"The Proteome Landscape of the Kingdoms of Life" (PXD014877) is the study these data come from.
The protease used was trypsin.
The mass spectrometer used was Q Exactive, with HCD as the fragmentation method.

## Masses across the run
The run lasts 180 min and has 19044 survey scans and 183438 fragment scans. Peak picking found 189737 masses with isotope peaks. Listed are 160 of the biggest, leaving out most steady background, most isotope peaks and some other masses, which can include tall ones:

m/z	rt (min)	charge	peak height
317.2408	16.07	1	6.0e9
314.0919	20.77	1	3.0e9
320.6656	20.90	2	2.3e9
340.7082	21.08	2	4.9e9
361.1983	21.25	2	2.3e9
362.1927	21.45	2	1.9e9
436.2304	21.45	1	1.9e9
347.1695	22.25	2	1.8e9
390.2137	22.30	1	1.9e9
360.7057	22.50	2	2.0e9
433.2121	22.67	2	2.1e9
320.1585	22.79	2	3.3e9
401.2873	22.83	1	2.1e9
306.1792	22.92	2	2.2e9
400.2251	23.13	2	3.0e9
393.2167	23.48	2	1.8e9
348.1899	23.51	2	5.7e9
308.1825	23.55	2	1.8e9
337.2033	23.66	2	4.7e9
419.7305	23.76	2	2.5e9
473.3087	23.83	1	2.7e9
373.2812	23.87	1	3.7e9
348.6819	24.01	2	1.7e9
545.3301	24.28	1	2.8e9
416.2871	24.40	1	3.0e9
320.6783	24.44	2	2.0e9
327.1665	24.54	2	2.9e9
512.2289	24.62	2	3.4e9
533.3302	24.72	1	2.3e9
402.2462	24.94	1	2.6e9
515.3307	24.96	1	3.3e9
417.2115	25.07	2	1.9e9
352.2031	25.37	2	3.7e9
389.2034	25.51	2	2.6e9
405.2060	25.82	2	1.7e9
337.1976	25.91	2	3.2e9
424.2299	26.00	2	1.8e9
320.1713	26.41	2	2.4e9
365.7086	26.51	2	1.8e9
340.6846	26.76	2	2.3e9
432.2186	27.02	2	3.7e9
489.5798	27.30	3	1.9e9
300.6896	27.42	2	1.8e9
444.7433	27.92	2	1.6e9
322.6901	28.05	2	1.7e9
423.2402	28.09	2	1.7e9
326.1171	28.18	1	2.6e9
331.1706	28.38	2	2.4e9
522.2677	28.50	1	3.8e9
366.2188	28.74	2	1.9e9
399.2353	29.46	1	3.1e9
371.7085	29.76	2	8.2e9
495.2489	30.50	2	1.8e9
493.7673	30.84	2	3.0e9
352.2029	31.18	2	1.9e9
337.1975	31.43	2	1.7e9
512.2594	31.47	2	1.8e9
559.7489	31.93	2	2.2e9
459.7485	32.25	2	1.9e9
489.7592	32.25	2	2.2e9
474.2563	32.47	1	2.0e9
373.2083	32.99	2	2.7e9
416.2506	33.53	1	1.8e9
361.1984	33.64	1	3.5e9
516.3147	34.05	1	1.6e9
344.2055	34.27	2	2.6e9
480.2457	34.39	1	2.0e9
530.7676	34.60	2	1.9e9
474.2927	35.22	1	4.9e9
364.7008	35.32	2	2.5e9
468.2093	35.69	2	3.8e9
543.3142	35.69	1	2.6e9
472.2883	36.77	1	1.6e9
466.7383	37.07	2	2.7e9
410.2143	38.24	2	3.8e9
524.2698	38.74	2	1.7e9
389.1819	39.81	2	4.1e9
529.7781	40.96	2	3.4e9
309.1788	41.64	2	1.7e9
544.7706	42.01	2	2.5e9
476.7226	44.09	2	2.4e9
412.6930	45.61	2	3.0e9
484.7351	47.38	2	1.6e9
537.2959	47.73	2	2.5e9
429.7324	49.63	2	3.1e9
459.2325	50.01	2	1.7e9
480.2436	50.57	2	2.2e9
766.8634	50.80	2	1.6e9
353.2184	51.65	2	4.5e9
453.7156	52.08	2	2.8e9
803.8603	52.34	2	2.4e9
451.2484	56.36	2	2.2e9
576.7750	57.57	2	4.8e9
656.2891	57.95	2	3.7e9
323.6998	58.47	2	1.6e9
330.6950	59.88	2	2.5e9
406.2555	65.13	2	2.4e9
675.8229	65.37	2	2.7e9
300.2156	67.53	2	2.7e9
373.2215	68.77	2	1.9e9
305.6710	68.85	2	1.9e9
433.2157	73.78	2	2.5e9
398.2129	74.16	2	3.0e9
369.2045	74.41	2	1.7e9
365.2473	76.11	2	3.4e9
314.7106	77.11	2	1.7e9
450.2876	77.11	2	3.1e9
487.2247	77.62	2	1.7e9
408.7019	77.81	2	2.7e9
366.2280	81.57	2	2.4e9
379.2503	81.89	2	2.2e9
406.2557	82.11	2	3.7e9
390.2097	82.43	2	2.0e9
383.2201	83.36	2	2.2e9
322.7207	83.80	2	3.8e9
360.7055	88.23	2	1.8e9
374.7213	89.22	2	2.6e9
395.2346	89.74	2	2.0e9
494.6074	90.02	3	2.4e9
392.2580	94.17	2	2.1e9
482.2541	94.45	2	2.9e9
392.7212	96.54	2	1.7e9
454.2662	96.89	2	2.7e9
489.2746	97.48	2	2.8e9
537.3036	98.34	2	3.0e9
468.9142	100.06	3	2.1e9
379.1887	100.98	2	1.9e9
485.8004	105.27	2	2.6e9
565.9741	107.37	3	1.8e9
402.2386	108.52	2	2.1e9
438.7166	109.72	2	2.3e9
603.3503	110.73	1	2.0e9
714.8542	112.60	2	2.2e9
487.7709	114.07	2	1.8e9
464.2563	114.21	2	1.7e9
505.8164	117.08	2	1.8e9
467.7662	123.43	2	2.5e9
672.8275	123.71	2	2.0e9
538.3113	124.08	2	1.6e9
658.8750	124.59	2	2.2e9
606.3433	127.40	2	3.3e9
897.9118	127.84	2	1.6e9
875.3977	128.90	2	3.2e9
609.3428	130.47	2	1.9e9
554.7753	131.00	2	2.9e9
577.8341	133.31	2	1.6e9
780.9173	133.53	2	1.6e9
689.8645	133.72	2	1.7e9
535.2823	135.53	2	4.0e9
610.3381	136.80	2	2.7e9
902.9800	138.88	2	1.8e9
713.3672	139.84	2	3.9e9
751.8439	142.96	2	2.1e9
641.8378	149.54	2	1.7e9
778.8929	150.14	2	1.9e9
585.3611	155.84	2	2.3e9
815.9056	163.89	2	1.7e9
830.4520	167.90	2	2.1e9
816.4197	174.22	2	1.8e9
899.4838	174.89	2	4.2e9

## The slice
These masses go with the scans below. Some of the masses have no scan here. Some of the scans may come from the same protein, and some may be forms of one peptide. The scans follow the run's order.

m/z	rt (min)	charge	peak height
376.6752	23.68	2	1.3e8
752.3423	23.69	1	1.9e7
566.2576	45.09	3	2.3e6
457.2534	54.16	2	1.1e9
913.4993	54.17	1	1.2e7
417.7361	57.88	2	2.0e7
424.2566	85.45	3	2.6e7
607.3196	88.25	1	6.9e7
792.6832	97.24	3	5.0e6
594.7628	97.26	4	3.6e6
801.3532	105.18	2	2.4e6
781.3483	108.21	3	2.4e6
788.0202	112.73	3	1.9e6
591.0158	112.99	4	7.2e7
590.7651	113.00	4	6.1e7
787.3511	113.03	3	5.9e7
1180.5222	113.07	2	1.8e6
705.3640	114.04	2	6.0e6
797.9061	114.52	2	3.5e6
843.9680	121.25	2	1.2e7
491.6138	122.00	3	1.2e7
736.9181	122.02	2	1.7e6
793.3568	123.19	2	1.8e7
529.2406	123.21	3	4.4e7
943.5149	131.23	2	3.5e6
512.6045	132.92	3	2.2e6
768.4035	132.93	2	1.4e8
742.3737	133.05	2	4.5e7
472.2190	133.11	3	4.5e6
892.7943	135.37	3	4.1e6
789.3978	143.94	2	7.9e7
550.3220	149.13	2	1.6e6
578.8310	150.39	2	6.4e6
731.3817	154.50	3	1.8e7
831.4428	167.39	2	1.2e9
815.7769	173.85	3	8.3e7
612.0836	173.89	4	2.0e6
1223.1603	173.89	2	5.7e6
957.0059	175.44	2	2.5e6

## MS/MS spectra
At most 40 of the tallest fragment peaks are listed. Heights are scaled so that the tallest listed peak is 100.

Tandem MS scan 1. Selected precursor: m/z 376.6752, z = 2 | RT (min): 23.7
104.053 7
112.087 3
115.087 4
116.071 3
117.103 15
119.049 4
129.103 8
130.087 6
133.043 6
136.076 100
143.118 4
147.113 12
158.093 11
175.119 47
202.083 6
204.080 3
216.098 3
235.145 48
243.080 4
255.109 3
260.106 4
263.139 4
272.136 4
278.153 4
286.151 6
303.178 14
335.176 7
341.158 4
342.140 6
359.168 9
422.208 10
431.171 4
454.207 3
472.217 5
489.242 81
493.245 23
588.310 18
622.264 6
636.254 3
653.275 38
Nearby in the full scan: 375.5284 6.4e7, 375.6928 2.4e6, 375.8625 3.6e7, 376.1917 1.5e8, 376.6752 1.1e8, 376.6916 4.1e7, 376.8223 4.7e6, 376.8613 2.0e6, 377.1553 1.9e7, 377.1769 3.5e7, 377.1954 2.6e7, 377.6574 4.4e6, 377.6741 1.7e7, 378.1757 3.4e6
Fragment annotation: y1 (147.113); y2 (278.153); y3 (335.176); y4 (422.208); y5 (493.245); y6 (653.275); b2 (260.106); y1-18 (129.103); y1-17 (130.087); y6-17 (636.254); int ASG (216.098); immonium M (104.053); immonium C(cam) (133.043)
Top candidate: VC(cam)ASGMK 0.95

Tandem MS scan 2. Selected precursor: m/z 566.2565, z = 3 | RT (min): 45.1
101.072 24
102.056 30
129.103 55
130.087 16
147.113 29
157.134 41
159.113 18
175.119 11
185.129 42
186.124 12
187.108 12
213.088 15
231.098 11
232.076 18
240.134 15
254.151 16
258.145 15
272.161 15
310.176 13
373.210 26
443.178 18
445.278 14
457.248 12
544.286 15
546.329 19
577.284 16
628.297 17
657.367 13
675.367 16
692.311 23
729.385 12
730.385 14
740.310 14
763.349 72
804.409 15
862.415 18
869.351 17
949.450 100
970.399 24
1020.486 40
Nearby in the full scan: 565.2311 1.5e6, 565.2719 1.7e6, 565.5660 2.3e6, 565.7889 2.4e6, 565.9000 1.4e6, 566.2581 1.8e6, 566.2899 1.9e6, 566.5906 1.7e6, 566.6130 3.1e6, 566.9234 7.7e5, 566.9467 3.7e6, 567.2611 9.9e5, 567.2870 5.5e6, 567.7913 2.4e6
Fragment annotation: y1 (147.113); y2 (310.176); y5 (740.310); y6 (869.351); y7 (970.399); b2 (186.124); b6 (628.297); y1-18 (129.103); y1-17 (130.087); immonium E (102.056)
Top candidate: GKPDTEVTEDEE(cam)YK 0.30 / GKPDTEVTEDE(cam)EYK 0.30 / GKPDTEVTED(cam)EEYK 0.10
Too few site-determining ions to place the modification firmly.

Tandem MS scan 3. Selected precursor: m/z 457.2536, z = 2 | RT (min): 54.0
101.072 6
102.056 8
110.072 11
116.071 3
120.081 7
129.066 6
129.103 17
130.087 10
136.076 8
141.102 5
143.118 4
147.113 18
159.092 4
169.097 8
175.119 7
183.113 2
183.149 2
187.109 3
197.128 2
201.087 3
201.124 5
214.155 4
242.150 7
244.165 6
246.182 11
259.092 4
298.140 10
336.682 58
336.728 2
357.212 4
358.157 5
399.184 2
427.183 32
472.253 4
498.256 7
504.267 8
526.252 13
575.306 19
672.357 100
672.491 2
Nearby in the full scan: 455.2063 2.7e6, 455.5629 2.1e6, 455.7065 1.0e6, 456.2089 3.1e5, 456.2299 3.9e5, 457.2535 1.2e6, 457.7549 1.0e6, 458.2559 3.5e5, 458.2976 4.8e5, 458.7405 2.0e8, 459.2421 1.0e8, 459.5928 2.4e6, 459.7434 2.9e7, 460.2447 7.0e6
Fragment annotation: y1 (147.113); y2 (246.182); y4 (504.267); y5 (575.306); y6 (672.357); y6^2 (336.682); b2 (129.066); b3 (242.150); y1-18 (129.103); y1-17 (130.087); y3-18 (357.212); a2 (101.072); a3 (214.155); int PA-28 (141.102); int PA (169.097); int AE (201.087); int EE (259.092); int PAE (298.140); int PAEE (427.183); int PAEEV (526.252); immonium E (102.056)
Top candidate: AGIPAEEVK 0.99

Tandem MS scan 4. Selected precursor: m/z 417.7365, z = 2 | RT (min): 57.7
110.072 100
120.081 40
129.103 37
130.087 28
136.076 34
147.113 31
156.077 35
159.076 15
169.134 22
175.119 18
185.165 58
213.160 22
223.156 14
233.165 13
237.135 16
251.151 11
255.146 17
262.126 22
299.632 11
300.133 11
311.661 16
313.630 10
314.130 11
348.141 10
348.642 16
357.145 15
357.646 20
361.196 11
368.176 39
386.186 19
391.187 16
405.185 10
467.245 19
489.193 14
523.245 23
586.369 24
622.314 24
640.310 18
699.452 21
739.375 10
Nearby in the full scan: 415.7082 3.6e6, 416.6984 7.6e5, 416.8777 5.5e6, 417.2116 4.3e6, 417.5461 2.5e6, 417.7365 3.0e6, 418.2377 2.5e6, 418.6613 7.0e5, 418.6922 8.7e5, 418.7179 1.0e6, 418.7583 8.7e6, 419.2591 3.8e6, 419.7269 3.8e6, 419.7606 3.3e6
Fragment annotation: y1 (156.077); y2 (255.146); y3 (386.186); y4 (523.245); y4^2 (262.126); y5 (622.314); y5^2 (311.661); y6^2 (361.196); b2 (213.160); y2-18 (237.135); y3-18 (368.176); a2 (185.165); int VVHM (467.245); immonium H (110.072)
Top candidate: IVVHMVH 0.99

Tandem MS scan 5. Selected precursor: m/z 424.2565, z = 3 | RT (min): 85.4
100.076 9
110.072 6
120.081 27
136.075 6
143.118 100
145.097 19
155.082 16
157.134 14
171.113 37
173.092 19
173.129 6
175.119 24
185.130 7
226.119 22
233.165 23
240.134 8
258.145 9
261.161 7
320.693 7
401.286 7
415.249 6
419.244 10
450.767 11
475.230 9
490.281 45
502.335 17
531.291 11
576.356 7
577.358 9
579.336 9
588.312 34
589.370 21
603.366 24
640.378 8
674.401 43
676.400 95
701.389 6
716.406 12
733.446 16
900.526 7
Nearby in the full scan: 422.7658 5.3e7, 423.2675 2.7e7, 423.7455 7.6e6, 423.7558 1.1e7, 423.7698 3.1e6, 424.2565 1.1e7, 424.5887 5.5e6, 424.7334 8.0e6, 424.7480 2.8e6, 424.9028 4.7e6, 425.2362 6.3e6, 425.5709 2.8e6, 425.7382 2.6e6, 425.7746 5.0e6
Fragment annotation: y1 (175.119); y4 (531.291); y5 (588.312); y6 (716.406); y7^2 (415.249); y8 (900.526); y8^2 (450.767); y11^2 (579.336); b2 (171.113); b3 (258.145); b3-18 (240.134); a2 (143.118)
Top candidate: LGSIAIKGAID(cam)R 0.25 / LGSIAIK(cam)GAIDR 0.15
Too few site-determining ions to place the modification firmly.

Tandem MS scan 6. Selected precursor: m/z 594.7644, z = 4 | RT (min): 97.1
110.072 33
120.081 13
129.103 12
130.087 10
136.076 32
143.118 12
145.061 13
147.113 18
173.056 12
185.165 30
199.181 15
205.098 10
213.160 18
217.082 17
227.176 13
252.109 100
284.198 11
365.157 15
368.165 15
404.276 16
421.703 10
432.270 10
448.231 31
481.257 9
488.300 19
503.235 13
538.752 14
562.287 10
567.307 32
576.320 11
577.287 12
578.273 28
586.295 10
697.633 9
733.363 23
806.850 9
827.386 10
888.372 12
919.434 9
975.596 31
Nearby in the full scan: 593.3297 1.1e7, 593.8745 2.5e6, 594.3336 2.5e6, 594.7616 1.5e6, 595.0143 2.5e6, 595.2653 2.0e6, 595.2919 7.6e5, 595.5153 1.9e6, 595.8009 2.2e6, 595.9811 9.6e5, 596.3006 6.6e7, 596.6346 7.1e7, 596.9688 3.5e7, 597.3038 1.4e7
Fragment annotation: y1 (147.113); y5 (562.287); y14^2 (806.850); y15^2 (888.372); y18^3 (697.633); b2 (173.056); y1-18 (129.103); y1-17 (130.087); a2 (145.061); immonium H (110.072); immonium Y (136.076)
Top candidate: DGLTDVYNHIHM(ox)GNC(cam)AENTAK 0.90

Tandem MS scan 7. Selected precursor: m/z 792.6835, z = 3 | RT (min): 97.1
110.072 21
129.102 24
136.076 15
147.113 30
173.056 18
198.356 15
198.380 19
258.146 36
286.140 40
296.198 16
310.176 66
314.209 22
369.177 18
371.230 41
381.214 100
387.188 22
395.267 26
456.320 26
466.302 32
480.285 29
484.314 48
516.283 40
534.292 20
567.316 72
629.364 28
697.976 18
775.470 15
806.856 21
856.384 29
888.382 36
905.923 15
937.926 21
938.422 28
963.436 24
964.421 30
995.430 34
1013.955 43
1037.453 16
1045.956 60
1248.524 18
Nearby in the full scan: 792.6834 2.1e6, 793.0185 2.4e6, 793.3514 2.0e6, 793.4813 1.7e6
The same neutral mass as scan 6, in a different charge state and at about the same time. The peaks in common include that scan's b2, y1, y14^2 and y15^2.
Fragment annotation: y1 (147.113); y9 (964.421); y11 (1248.524); y14^2 (806.856); y15^2 (888.382); y16^2 (937.926); y17^2 (995.430); y18^2 (1045.956); b2 (173.056); b3 (286.140); b4 (387.188); y1-18 (129.102); y15-64^2 (856.384); y16-64^2 (905.923); y17-64^2 (963.436); y18-64^2 (1013.955); y18-17^2 (1037.453); b4-18 (369.177); a3 (258.146); immonium H (110.072); immonium Y (136.076); y16^2 iso1 (938.422)
Top candidate: DGLTDVYNHIHM(ox)GNC(cam)AENTAK 0.90

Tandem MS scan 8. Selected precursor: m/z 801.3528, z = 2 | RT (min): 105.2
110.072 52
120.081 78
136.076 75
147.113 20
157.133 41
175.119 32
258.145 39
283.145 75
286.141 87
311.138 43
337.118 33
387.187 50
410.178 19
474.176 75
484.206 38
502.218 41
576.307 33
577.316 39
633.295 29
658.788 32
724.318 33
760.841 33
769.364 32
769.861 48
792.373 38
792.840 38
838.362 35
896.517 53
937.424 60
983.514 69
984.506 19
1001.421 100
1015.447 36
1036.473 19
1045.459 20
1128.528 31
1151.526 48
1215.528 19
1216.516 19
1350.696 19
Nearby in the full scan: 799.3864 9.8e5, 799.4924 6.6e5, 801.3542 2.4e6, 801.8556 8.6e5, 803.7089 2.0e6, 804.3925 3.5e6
Compared with scan 7, the neutral mass is about 774.34 Da lighter. Shared peaks include that scan's b3 and b4. Moved by the same mass, divided by the ion's charge: that scan's y11 to 474.176 (y4 here), y18^2 to 658.788 (y11^2 here).
Fragment annotation: y3 (337.118); y4 (474.176); y6 (724.318); y7 (838.362); y8 (1001.421); y10 (1215.528); y11^2 (658.788); b3 (286.141); b4 (387.187); b5 (502.218); b9 (1015.447); b10 (1128.528); b11^2 (633.295); y4-64 (410.178); y8-64 (937.424); y10-64 (1151.526); b5-18 (484.206); a3 (258.145); prec-17^2 (792.840); immonium H (110.072); immonium Y (136.076)
Top candidate: DGLTDVYNHIHM(ox)GN 0.99

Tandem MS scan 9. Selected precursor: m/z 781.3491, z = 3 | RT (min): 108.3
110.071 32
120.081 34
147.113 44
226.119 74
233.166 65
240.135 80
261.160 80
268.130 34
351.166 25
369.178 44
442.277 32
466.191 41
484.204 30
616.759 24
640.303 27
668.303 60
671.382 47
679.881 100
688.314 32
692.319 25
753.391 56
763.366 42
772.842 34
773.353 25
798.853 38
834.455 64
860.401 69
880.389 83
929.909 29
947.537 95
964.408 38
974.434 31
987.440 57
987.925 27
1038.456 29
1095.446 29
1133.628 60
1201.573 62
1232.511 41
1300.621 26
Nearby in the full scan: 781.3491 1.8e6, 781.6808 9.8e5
Fragment annotation: y1 (147.113); y9 (964.408); y10 (1095.446); y11 (1232.511); y11^2 (616.759); y14^2 (798.853); y15^2 (880.389); y16^2 (929.909); y17^2 (987.440); b3 (268.130); b4 (369.178); b5 (484.204); b4-18 (351.166); b5-18 (466.191); a3 (240.135); immonium H (110.071)
Top candidate: D(-h2o)GLTDVYNHIHMGNC(cam)AENTAK 0.35

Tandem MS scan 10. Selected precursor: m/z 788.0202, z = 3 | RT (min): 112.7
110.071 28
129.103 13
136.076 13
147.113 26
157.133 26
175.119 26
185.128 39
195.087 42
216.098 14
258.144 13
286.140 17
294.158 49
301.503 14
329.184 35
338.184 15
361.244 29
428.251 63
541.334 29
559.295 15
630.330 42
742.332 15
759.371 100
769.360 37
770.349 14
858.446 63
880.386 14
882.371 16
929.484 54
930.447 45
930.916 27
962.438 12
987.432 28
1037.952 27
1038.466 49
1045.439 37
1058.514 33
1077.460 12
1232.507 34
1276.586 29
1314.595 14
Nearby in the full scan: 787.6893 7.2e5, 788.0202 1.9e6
Fragment annotation: y1 (147.113); y11 (1232.507); y15^2 (880.386); y17^2 (987.432); y18^2 (1037.952); b3 (286.140); y1-18 (129.103); y10-18 (1077.460); a3 (258.144); immonium H (110.071); immonium Y (136.076)
Top candidate: DGLTDVYNHIHMGNC(cam)AENTAK isolated at M+2 0.90

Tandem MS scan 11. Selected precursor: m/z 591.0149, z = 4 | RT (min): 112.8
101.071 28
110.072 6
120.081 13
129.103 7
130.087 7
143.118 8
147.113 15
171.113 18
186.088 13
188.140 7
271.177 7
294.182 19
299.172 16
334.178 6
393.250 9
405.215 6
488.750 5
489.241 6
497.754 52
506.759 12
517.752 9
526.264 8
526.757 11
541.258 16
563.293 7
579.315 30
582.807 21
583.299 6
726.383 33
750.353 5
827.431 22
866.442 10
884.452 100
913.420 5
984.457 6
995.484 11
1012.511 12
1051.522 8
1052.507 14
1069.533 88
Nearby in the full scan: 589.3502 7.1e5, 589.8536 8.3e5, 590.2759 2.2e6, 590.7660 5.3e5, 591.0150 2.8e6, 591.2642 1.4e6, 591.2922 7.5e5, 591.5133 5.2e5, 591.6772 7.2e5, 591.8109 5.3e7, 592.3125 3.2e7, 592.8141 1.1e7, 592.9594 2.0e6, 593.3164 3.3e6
Fragment annotation: y1 (147.113); y1-18 (129.103); y1-17 (130.087); immonium H (110.072)
Top candidate: DGLTDVYNHIHMGNC(cam)AENTAK isolated at M+1 0.55

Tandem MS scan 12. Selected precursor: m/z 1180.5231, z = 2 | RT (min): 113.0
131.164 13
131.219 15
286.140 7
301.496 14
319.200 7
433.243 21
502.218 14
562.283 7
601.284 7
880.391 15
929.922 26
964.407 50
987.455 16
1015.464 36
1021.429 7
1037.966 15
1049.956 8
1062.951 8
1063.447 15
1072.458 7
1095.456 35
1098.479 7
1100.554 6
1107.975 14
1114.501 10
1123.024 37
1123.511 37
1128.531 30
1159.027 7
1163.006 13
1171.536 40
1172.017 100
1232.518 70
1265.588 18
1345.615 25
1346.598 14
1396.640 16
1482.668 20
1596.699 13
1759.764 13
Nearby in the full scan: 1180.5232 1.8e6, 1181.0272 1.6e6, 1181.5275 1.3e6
Against scan 7, this peptide measures about 16.00 Da lighter. The peaks in common include that scan's b3 and y9. Shifted by that mass, divided by the ion's charge: scan 7's y11 to 1232.518, y15^2 to 880.391, y16^2 to 929.922, y18^2 to 1037.966.
Fragment annotation: y3 (319.200); y4 (433.243); y5 (562.283); y9 (964.407); y10 (1095.456); y11 (1232.518); y12 (1345.615); y13 (1482.668); y14 (1596.699); y15 (1759.764); y15^2 (880.391); y16^2 (929.922); y18^2 (1037.966); y20^2 (1123.024); b3 (286.140); b5 (502.218); b6 (601.284); b9 (1015.464); b10 (1128.531); b11 (1265.588); b12 (1396.640); b18^2 (1021.429); y20-17^2 (1114.501); b19-18^2 (1062.951); b19-17^2 (1063.447); b20-18^2 (1098.479); a9 (987.455); prec-18^2 (1171.536); prec-17^2 (1172.017)
Top candidate: DGLTDVYNHIHMGNC(cam)AENTAK 0.99

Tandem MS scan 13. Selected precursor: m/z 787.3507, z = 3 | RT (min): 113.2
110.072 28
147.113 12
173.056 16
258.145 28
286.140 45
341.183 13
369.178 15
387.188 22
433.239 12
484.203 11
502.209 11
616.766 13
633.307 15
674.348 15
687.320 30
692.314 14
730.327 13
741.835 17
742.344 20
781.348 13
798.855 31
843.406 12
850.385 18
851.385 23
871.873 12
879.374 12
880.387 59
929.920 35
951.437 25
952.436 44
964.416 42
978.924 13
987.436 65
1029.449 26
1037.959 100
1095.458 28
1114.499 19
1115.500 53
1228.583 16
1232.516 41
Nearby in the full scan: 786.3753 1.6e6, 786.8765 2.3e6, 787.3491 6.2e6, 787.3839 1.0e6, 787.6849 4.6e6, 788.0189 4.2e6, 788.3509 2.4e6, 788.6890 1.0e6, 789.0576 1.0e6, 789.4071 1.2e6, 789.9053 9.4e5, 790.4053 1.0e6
The same neutral mass as scan 12, in a different charge state and at about the same time. The peaks in common include that scan's b3, y4, y9, y10, y11, y15^2, y16^2 and y18^2.
Fragment annotation: y1 (147.113); y4 (433.239); y9 (964.416); y10 (1095.458); y11 (1232.516); y11^2 (616.766); y13^2 (741.835); y14^2 (798.855); y15^2 (880.387); y16^2 (929.920); y17^2 (987.436); y18^2 (1037.959); b2 (173.056); b3 (286.140); b4 (387.188); y15-17^2 (871.873); y17-17^2 (978.924); y18-17^2 (1029.449); y20-17^2 (1114.499); b4-18 (369.178); b5-18 (484.203); a3 (258.145); prec-18^3 (781.348); immonium H (110.072)
Top candidate: DGLTDVYNHIHMGNC(cam)AENTAK 0.99

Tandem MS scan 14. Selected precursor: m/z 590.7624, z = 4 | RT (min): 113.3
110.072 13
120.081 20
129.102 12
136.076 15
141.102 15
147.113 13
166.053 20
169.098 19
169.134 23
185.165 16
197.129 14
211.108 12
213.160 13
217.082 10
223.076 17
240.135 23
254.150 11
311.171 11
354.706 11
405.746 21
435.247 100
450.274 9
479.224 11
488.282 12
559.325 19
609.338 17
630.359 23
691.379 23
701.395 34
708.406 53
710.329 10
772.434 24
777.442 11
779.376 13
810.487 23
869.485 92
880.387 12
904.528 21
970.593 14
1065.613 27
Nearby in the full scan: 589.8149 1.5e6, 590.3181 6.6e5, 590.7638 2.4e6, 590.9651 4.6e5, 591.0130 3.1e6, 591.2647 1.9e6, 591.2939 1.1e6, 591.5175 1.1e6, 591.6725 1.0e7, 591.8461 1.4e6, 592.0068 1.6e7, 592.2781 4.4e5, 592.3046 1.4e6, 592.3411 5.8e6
Fragment annotation: y1 (147.113); y15^2 (880.387); y1-18 (129.102); immonium H (110.072); immonium Y (136.076)
Top candidate: DGLTDVYNHIHMGNC(cam)AENTAK 0.60

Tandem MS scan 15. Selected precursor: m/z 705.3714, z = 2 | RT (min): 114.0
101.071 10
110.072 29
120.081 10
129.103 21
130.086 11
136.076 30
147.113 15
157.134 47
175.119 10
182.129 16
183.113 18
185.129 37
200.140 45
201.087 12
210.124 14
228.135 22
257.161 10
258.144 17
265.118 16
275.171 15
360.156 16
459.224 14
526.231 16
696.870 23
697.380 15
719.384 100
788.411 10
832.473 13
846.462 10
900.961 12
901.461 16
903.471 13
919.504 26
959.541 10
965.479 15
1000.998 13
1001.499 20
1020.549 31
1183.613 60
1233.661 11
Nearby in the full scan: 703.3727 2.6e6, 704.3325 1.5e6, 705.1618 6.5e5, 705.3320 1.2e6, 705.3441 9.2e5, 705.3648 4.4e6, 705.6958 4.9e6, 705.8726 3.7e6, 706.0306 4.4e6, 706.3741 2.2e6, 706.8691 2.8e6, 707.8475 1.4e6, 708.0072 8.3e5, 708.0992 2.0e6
Fragment annotation: y1 (175.119); y8 (788.411); b3 (228.135); b8 (719.384); b9 (832.473); b3-18 (210.124); a2 (101.071); a3 (200.140); int AVS (258.144); immonium H (110.072)
Top candidate: GAVSLGHPIGMSGAR 0.35 / QVYDAIGMRDIK isolated at M+1 0.05
Different peptides fit this precursor.

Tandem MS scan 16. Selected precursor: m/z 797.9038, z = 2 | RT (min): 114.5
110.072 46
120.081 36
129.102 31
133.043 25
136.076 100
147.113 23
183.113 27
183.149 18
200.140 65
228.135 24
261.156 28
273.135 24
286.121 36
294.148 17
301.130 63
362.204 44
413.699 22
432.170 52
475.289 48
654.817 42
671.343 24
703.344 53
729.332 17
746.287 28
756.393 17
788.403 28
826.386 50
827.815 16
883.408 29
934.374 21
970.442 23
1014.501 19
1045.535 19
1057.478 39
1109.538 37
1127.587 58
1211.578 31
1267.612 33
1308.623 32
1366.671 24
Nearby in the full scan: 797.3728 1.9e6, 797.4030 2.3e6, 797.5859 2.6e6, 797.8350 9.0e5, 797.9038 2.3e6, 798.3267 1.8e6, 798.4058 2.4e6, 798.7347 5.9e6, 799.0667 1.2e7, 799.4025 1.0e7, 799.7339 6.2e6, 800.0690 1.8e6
Fragment annotation: y1 (147.113); y2 (261.156); y3 (362.204); y4 (475.289); y9 (1109.538); y12 (1366.671); b2 (228.135); y1-18 (129.102); y9-64 (1045.535); a2 (200.140); prec-18^2 (788.403); immonium C(cam) (133.043)
Top candidate: QVGSIC(cam)M(ox)DLVLTNK isolated at M+1 0.90

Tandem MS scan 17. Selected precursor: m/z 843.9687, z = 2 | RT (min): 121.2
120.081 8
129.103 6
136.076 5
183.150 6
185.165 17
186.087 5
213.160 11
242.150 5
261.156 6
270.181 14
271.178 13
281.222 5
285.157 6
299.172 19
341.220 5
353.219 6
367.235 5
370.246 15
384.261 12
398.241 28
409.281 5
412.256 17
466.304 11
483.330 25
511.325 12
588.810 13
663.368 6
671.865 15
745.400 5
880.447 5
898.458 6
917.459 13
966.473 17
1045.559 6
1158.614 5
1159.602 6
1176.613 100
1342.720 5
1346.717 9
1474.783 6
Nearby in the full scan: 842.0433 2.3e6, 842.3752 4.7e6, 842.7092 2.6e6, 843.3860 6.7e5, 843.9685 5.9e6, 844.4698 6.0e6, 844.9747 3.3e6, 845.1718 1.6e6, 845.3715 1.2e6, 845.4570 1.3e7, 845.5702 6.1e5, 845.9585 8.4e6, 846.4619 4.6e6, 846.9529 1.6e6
Fragment annotation: y2 (261.156); y6 (663.368); y9 (966.473); y11 (1176.613); y11^2 (588.810); y13 (1346.717); y15 (1474.783); b2 (213.160); b3 (270.181); b4 (341.220); b5 (398.241); b6 (511.325); y1-18 (129.103); a2 (185.165); a5 (370.246); a6 (483.330); int GAG (186.087); int LGA (242.150); int LGAG (299.172)
Top candidate: VLGAGLPISTDTTTVNK 0.99

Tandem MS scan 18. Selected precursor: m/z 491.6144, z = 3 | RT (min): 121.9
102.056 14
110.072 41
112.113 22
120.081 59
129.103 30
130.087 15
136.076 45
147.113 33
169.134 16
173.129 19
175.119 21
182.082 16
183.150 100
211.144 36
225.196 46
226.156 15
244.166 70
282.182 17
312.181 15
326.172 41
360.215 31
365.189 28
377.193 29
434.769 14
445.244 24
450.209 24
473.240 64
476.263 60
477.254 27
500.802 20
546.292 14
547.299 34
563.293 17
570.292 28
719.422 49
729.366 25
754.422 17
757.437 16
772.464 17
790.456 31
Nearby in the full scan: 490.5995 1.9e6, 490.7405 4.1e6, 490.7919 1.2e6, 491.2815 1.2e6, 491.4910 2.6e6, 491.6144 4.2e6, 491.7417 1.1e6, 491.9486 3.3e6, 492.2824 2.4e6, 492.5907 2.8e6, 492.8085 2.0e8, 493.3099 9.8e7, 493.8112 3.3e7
Fragment annotation: y1 (147.113); y2 (244.166); y7 (719.422); y7^2 (360.215); y8 (790.456); y10^2 (500.802); b2 (211.144); b3 (326.172); b4 (473.240); b5 (570.292); b7 (754.422); y1-18 (129.103); y1-17 (130.087); y2-18 (226.156); a2 (183.150); a4 (445.244); int PIA (282.182); int APAH (377.193); int PAHAV (476.263); immonium H (110.072); immonium F (120.081)
Top candidate: PIDFPIAPAHAVPK 0.99

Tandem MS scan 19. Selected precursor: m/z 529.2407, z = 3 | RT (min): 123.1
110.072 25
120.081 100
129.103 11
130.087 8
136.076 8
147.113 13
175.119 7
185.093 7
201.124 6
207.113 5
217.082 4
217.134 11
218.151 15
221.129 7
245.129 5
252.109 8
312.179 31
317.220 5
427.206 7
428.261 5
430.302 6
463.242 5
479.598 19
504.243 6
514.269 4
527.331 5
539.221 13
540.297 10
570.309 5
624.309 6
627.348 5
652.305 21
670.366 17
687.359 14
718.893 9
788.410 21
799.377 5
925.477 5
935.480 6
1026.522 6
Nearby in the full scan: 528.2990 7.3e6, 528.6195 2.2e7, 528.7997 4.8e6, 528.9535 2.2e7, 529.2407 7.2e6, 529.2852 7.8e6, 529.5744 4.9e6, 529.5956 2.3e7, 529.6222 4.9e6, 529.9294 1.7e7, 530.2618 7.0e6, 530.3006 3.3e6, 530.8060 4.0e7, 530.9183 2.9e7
Fragment annotation: immonium H (110.072); immonium Y (136.076)
Top candidate: DGLTDVYNHIHMGN 0.60 / GVEYEETAENM(ox)VAK 0.10
Different peptides fit this precursor.

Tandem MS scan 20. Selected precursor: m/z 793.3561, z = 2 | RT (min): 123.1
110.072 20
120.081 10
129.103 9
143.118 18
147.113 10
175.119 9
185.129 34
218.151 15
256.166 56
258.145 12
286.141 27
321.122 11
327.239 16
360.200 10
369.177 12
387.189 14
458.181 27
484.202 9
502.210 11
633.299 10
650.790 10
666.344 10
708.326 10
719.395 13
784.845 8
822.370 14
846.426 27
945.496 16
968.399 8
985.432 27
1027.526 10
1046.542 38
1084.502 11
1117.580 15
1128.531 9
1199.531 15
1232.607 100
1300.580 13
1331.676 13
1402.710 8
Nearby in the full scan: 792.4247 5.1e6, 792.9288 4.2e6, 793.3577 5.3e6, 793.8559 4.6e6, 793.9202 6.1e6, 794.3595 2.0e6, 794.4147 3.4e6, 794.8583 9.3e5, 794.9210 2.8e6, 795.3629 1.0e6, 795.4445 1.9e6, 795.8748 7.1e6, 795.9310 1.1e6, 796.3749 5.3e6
Against scan 8, this peptide measures about 15.99 Da lighter. The peaks in common include scan 8's b3, b4, b5, b10 and b11^2. Moved by the same mass: that scan's y3 to 321.122, y4 to 458.181, y6 to 708.326, y7 to 822.370, y8 to 985.432.
Fragment annotation: y3 (321.122); y4 (458.181); y6 (708.326); y7 (822.370); y8 (985.432); y9 (1084.502); y10 (1199.531); y11 (1300.580); y11^2 (650.790); b3 (286.141); b4 (387.189); b5 (502.210); b10 (1128.531); b11^2 (633.299); y8-17 (968.399); b4-18 (369.177); b5-18 (484.202); a3 (258.145); prec-17^2 (784.845); immonium H (110.072)
Top candidate: DGLTDVYNHIHMGN 0.99

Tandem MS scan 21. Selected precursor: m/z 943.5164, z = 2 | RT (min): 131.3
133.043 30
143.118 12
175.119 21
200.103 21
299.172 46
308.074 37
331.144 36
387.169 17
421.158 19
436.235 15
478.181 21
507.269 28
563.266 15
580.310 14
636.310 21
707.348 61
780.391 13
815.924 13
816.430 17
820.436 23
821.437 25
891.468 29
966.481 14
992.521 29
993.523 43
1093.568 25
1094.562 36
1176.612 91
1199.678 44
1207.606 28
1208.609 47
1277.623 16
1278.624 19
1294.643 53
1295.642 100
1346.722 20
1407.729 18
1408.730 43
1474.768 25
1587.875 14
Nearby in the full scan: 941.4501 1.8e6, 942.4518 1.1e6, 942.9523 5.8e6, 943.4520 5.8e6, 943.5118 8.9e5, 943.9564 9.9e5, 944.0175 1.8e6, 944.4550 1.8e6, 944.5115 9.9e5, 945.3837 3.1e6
Against scan 17, the neutral mass is about 199.10 Da heavier. The peaks in common include scan 17's y9, y11, y13 and y15.
Fragment annotation: y9 (966.481); y11 (1176.612); y13 (1346.722); y15 (1474.768); y16 (1587.875); b2 (200.103); b3 (299.172); b7-17 (580.310); b15-17 (1408.730)
Top candidate: QAVLGAGLPISTDTTTVNK 0.90
Another precursor seems to contribute: AVC(cam)M(ox)ISNNTAVAEVFSR/2 at m/z 942.95, with y1 (175.119); b3 (331.144); b4 (478.181); y10 (1093.568); y11 (1207.606); y12 (1294.643); y13 (1407.729)

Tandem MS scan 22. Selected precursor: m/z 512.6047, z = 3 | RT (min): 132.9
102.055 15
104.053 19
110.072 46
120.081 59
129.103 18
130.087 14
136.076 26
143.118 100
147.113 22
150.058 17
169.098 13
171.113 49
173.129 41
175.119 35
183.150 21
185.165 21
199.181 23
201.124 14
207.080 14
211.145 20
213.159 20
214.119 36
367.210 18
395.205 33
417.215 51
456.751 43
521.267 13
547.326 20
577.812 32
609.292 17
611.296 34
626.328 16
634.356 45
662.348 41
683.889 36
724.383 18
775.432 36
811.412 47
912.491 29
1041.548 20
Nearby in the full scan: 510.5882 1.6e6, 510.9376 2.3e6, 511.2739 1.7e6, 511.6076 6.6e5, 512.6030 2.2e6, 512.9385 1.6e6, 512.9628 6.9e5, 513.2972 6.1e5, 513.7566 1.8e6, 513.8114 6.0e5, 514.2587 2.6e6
Fragment annotation: y1 (150.058); y2 (207.080); y4 (417.215); y6 (611.296); y7 (724.383); y8 (811.412); b2 (214.119); b7 (626.328); b7-17 (609.292); int SLGH (395.205); immonium M (104.053); immonium H (110.072)
Top candidate: VNINGGAVSLGHPIGM 0.99

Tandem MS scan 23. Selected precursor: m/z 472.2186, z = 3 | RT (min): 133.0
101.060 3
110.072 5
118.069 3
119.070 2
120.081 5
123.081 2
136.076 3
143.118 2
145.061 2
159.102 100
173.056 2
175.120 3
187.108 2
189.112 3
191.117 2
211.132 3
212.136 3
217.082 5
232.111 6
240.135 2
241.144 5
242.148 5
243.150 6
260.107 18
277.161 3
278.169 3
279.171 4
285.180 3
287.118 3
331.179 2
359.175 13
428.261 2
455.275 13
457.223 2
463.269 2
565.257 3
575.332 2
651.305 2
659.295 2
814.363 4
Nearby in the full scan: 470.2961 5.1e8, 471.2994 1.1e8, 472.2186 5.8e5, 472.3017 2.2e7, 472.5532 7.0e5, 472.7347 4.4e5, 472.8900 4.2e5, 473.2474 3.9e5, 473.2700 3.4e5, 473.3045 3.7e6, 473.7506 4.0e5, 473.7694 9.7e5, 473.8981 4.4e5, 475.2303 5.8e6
Against scan 20, this peptide measures about 171.06 Da lighter. Moved by the same mass, divided by the ion's charge: scan 20's y4 to 287.118 (y2 here), y7 to 651.305 (y5 here), y8 to 814.363 (y6 here), y11^2 to 565.257 (y9^2 here).
Fragment annotation: y2 (287.118); y5 (651.305); y6 (814.363); y7^2 (457.223); y9^2 (565.257); b2 (173.056); a2 (145.061); immonium H (110.072); immonium Y (136.076)
Top candidate: DGLTDVYNHIHM 0.90

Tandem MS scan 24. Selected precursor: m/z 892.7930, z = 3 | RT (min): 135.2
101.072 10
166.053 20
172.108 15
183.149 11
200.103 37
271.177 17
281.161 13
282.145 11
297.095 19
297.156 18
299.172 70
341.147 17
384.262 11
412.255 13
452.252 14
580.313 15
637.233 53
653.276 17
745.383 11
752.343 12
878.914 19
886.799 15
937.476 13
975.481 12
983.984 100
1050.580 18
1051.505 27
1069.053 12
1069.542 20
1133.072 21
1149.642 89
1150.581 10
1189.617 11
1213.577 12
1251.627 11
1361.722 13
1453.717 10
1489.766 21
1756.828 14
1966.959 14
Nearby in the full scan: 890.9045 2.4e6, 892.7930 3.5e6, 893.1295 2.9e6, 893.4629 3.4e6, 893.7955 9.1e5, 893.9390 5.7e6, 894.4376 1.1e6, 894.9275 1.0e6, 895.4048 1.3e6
Compared with scan 21, the neutral mass is about 790.34 Da heavier. Shared peaks include that scan's b2 and b3. Moved by the same mass: that scan's y9 to 1756.828 (y16 here), y11 to 1966.959 (y18 here).
Fragment annotation: y6 (653.276); y7 (752.343); y9 (1051.505); y10 (1150.581); y11 (1251.627); y13 (1453.717); y16 (1756.828); y16^2 (878.914); y18 (1966.959); y18^2 (983.984); y20^2 (1069.053); y22^2 (1133.072); y23^2 (1189.617); b2 (200.103); b3 (299.172); b4 (412.255); y18-17^2 (975.481); b3-18 (281.161); b3-17 (282.145); b5-17 (452.252); b7-17 (580.313); a1 (101.072); a2 (172.108); a3 (271.177); a4 (384.262); prec-18^3 (886.799)
Top candidate: QAVLGAGLPISTDTTTVNK(cam)VC(cam)ASGMK 0.75

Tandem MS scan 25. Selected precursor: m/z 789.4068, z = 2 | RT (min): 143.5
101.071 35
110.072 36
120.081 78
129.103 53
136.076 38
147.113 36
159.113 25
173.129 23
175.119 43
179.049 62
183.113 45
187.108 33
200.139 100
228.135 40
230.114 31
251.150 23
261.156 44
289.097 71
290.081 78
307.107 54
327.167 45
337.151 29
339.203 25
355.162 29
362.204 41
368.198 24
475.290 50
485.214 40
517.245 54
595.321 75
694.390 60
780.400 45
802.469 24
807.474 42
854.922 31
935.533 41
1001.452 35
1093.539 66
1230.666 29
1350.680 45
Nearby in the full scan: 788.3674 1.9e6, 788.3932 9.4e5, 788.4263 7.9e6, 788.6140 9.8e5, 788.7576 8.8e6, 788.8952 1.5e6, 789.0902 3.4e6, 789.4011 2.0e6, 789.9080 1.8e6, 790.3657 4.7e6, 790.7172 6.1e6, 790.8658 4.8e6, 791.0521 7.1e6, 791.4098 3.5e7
Fragment annotation: y1 (147.113); y2 (261.156); y3 (362.204); y4 (475.290); y7 (802.469); y9 (1093.539); y12 (1350.680); b2 (228.135); y1-18 (129.103); b4-17 (355.162); a1 (101.071); a2 (200.139); prec-18^2 (780.400)
Top candidate: QVGSIC(cam)MDLVLTNK 0.99

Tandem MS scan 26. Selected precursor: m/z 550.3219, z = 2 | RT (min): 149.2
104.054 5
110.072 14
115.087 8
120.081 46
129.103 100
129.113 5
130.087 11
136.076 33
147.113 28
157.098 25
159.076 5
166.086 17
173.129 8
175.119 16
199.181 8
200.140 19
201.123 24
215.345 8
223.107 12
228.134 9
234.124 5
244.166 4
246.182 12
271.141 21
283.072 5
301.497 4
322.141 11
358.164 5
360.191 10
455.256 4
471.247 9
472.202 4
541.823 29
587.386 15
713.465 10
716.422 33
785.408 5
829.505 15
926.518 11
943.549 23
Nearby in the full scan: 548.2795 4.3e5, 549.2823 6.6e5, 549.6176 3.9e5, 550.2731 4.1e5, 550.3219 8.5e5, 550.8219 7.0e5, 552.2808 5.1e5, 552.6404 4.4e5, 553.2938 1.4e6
Fragment annotation: y1 (147.113); y2 (246.182); y6 (716.422); y7 (829.505); y8 (943.549); b2 (157.098); b3 (271.141); y1-17 (130.087); y8-17 (926.518); a2 (129.103); int NL-28 (200.140); int NL (228.134); int LED (358.164); int LEDL (471.247); int NLED (472.202)
Top candidate: GVNLEDLIVK 0.99

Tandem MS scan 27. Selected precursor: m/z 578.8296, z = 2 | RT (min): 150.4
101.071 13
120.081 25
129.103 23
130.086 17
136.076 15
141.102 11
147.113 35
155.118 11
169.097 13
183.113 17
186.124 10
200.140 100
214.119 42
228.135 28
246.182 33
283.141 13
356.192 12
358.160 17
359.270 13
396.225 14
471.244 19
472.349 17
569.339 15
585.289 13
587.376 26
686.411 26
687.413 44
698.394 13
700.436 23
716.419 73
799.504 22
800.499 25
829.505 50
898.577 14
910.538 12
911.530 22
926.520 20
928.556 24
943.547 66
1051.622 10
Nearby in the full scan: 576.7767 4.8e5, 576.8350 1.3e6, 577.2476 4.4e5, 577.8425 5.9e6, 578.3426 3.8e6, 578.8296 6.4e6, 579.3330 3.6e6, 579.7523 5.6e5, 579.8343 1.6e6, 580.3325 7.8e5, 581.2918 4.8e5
Relative to scan 26, the neutral mass is about 57.02 Da heavier. Shared peaks include that scan's y1, y2, y6, y7 and y8. Moved by the same mass: scan 26's b2 to 214.119 (b3 here).
Fragment annotation: y1 (147.113); y2 (246.182); y3 (359.270); y4 (472.349); y5 (587.376); y6 (716.419); y7 (829.505); y8 (943.547); b3 (214.119); y1-18 (129.103); y1-17 (130.086); y8-17 (926.520); a3 (186.124); int NL-28 (200.140); int NL (228.135); int LED (358.160); int LEDL (471.244)
Top candidate: GGVNLEDLIVK 0.99

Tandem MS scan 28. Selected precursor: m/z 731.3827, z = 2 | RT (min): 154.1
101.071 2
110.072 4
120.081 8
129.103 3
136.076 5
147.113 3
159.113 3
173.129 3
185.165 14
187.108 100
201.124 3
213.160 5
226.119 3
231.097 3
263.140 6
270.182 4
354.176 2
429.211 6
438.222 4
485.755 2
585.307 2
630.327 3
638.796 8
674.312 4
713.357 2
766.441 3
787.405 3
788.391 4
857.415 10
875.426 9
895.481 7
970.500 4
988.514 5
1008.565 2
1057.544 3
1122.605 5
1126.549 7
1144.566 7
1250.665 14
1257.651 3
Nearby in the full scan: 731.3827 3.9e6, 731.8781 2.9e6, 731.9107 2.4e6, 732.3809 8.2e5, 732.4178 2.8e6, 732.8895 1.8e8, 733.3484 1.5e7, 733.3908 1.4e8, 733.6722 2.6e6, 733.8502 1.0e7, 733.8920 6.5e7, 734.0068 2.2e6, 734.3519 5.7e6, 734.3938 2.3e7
Fragment annotation: y2 (187.108); b8 (788.391); b9 (875.426); b10 (988.514); b6-18 (585.307); b7-18 (713.357); b9-18 (857.415); b10-18 (970.500); b11-18 (1057.544); b12-18 (1144.566); b13-18 (1257.651); int SL-28 (173.129); int SL (201.124); int PIGSFQ (630.327); immonium Q (101.071); immonium F (120.081)
Top candidate: TPIGSFQGSLSSLPA 0.90

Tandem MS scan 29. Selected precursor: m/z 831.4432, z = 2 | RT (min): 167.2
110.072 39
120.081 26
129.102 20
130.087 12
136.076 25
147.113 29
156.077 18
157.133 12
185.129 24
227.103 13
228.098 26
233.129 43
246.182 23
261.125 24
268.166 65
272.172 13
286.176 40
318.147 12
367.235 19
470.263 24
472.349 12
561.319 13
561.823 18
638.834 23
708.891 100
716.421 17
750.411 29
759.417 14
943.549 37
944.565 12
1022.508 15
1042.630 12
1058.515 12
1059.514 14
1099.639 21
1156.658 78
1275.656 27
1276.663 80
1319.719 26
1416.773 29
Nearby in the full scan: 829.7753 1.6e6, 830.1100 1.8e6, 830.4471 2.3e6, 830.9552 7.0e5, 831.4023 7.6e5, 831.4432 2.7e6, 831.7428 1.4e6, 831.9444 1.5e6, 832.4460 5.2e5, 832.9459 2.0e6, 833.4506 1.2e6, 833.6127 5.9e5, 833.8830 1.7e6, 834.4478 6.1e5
Compared with scan 27, the neutral mass is about 505.23 Da heavier. Recurring here: that scan's y1, y2, y4, y6 and y8.
Fragment annotation: y1 (147.113); y2 (246.182); y4 (472.349); y6 (716.421); y8 (943.549); y10 (1099.639); y11 (1156.658); y12 (1319.719); y13 (1416.773); y13^2 (708.891); y14^2 (759.417); y1-18 (129.102); y1-17 (130.087); y14-18^2 (750.411); b3-18 (228.098); int PY-28 (233.129); int PY (261.125); int PYG (318.147); immonium Y (136.076)
Top candidate: GSTPYGGVNLEDLIVK 0.99

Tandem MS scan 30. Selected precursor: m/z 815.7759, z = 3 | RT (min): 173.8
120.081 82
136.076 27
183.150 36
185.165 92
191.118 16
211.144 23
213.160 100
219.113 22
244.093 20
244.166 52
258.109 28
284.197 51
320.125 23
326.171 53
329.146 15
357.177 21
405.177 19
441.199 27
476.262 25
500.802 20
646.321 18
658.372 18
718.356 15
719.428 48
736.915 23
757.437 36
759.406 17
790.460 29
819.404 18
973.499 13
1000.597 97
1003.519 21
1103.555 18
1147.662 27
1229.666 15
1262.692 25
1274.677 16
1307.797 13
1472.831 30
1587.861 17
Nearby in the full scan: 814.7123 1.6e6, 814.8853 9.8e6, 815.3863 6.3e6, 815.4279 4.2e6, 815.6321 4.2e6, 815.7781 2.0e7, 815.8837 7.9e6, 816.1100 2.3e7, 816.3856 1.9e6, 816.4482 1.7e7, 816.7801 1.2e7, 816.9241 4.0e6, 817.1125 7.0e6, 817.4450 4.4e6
Against scan 18, this peptide measures about 972.48 Da heavier. Recurring here: scan 18's y2, y7, y8 and y10^2.
Fragment annotation: y2 (244.166); y7 (719.428); y8 (790.460); y10 (1000.597); y10^2 (500.802); y11 (1147.662); y12 (1262.692); y14 (1472.831); y14^2 (736.915); y15 (1587.861); b2 (213.160); b3 (284.197); b8 (759.406); b10 (973.499); a2 (185.165); int PI-28 (183.150); int AF-28 (191.118); int PI (211.144); int AF (219.113); int ADA (258.109); int DPI (326.171); int ADAA (329.146); int DAAV (357.177); int AFAD (405.177); int DPID (441.199); int PAHAV (476.262); immonium F (120.081)
Top candidate: IVAFADAAVDPIDFPIAPAHAVPK 0.90

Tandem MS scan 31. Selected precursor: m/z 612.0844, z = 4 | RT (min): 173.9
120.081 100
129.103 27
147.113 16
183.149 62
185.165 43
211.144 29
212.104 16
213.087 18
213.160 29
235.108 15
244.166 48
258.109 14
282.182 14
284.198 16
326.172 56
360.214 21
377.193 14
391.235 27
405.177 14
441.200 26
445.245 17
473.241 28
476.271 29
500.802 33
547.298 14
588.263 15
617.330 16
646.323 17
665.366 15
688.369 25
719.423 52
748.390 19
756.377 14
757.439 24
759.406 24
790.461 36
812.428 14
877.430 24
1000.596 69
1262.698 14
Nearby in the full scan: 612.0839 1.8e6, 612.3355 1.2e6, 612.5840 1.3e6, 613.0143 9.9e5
The same neutral mass as scan 30, at another charge and at about the same time. The peaks in common include scan 30's b3, b8, y2, y7, y8, y10, y10^2 and y12.
Fragment annotation: y1 (147.113); y2 (244.166); y7 (719.423); y7^2 (360.214); y8 (790.461); y10 (1000.596); y10^2 (500.802); y12 (1262.698); b2 (213.160); b3 (284.198); b6 (617.330); b7 (688.369); b8 (759.406); y1-18 (129.103); a2 (185.165); int PI-28 (183.149); int PI (211.144); int DP (213.087); int ADA (258.109); int PIA (282.182); int DPI (326.172); int APAH (377.193); int AFAD (405.177); int DPID (441.200); int PIDF (473.241); immonium F (120.081)
Top candidate: IVAFADAAVDPIDFPIAPAHAVPK 0.90

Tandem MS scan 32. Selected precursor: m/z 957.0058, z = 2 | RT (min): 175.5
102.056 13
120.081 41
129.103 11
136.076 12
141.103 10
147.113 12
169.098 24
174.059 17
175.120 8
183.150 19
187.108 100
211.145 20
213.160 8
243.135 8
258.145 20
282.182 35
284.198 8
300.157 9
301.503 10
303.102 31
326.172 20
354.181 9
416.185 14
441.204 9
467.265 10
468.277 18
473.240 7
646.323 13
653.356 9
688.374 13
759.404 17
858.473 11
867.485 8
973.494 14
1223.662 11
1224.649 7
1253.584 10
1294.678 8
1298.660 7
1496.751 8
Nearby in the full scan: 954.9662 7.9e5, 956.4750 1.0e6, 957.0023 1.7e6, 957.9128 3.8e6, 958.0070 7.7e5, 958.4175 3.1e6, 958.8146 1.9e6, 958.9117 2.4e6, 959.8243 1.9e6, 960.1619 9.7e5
Against scan 30, this peptide measures about 532.31 Da lighter. The peaks in common include scan 30's b2, b3, b8 and b10. Shifted by that mass: that scan's y8 to 258.145 (y3 here), y10 to 468.277 (y5 here).
Fragment annotation: y2 (187.108); y3 (258.145); y5 (468.277); b2 (213.160); b3 (284.198); b7 (688.374); b8 (759.404); b9 (858.473); b10 (973.494); b13 (1298.660); y2-18 (169.098); int PI-28 (183.150); int PI (211.145); int PIA (282.182); int DPI (326.172); int PIDF (473.240); immonium F (120.081)
Top candidate: IVAFADAAVDPIDFPIAPA 0.99

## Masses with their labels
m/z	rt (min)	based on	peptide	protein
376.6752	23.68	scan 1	VC(cam)ASGMK	ACAT1 (or a close relative)
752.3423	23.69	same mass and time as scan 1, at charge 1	VC(cam)ASGMK	ACAT1 (or a close relative)
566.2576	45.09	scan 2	GKPDTEVTEDEE(cam)YK (only a guess)	ACAT1, if the peptide is right
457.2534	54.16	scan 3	AGIPAEEVK	ACAT1
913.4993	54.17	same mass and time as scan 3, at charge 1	AGIPAEEVK	ACAT1
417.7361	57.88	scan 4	IVVHMVH	ACAT1
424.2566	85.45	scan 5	LGSIAIKGAID(cam)R (only a guess)	ACAT1, if the peptide is right
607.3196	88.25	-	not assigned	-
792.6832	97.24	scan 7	DGLTDVYNHIHM(ox)GNC(cam)AENTAK	ACAT1
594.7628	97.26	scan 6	DGLTDVYNHIHM(ox)GNC(cam)AENTAK	ACAT1
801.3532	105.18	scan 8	DGLTDVYNHIHM(ox)GN	ACAT1
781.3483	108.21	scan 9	D(-h2o)GLTDVYNHIHMGNC(cam)AENTAK (only a guess)	ACAT1, if the peptide is right
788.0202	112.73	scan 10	DGLTDVYNHIHMGNC(cam)AENTAK isolated at M+2	ACAT1
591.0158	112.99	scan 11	DGLTDVYNHIHMGNC(cam)AENTAK isolated at M+1 (uncertain)	ACAT1, if the peptide is right
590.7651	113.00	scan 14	DGLTDVYNHIHMGNC(cam)AENTAK (uncertain)	ACAT1, if the peptide is right
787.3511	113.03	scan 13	DGLTDVYNHIHMGNC(cam)AENTAK	ACAT1
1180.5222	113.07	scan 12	DGLTDVYNHIHMGNC(cam)AENTAK	ACAT1
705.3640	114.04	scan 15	GAVSLGHPIGMSGAR (only a guess)	ACAT1 (or a close relative), if the peptide is right
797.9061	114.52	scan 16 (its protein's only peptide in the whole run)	QVGSIC(cam)M(ox)DLVLTNK isolated at M+1	AP1B1 (rests on one peptide)
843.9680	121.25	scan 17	VLGAGLPISTDTTTVNK	ACAT1
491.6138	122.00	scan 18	PIDFPIAPAHAVPK	ACAT1
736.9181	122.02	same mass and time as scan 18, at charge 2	PIDFPIAPAHAVPK	ACAT1
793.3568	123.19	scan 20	DGLTDVYNHIHMGN	ACAT1
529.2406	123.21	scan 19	DGLTDVYNHIHMGN (uncertain)	ACAT1, if the peptide is right
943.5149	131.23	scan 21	QAVLGAGLPISTDTTTVNK	ACAT1
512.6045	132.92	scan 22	VNINGGAVSLGHPIGM	ACAT1
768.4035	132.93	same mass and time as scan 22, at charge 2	VNINGGAVSLGHPIGM	ACAT1
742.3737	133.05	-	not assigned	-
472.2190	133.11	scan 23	DGLTDVYNHIHM	ACAT1
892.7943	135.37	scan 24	QAVLGAGLPISTDTTTVNK(cam)VC(cam)ASGMK (uncertain)	ACAT1, if the peptide is right
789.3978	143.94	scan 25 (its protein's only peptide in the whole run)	QVGSIC(cam)MDLVLTNK	AP1B1 (rests on one peptide)
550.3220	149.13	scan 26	GVNLEDLIVK	ACAT1
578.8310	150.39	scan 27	GGVNLEDLIVK	ACAT1
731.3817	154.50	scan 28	TPIGSFQGSLSSLPA	ACAT1
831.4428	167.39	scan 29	GSTPYGGVNLEDLIVK	ACAT1
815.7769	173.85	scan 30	IVAFADAAVDPIDFPIAPAHAVPK	ACAT1
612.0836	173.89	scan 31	IVAFADAAVDPIDFPIAPAHAVPK	ACAT1
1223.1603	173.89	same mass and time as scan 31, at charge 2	IVAFADAAVDPIDFPIAPAHAVPK	ACAT1
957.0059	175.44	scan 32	IVAFADAAVDPIDFPIAPA	ACAT1

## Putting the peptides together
- Scans 1, 3, 4, 6, 7, 8, 10, 12, 13, 17, 18, 20, 21, 22, 23, 26, 27, 28, 29, 30, 31 and 32: 16 peptides of acetyl-CoA C-acetyltransferase (ACAT1, A0A8V0XE68). These scans cover residues 44-58, 73-81, 100-125, 160-196, 306-329, 368-383 and 388-394 of its 421 residues. 1 of the peptides could also come from a close relative. Scans 2, 5, 9, 11, 14, 15, 19 and 24 may belong here too.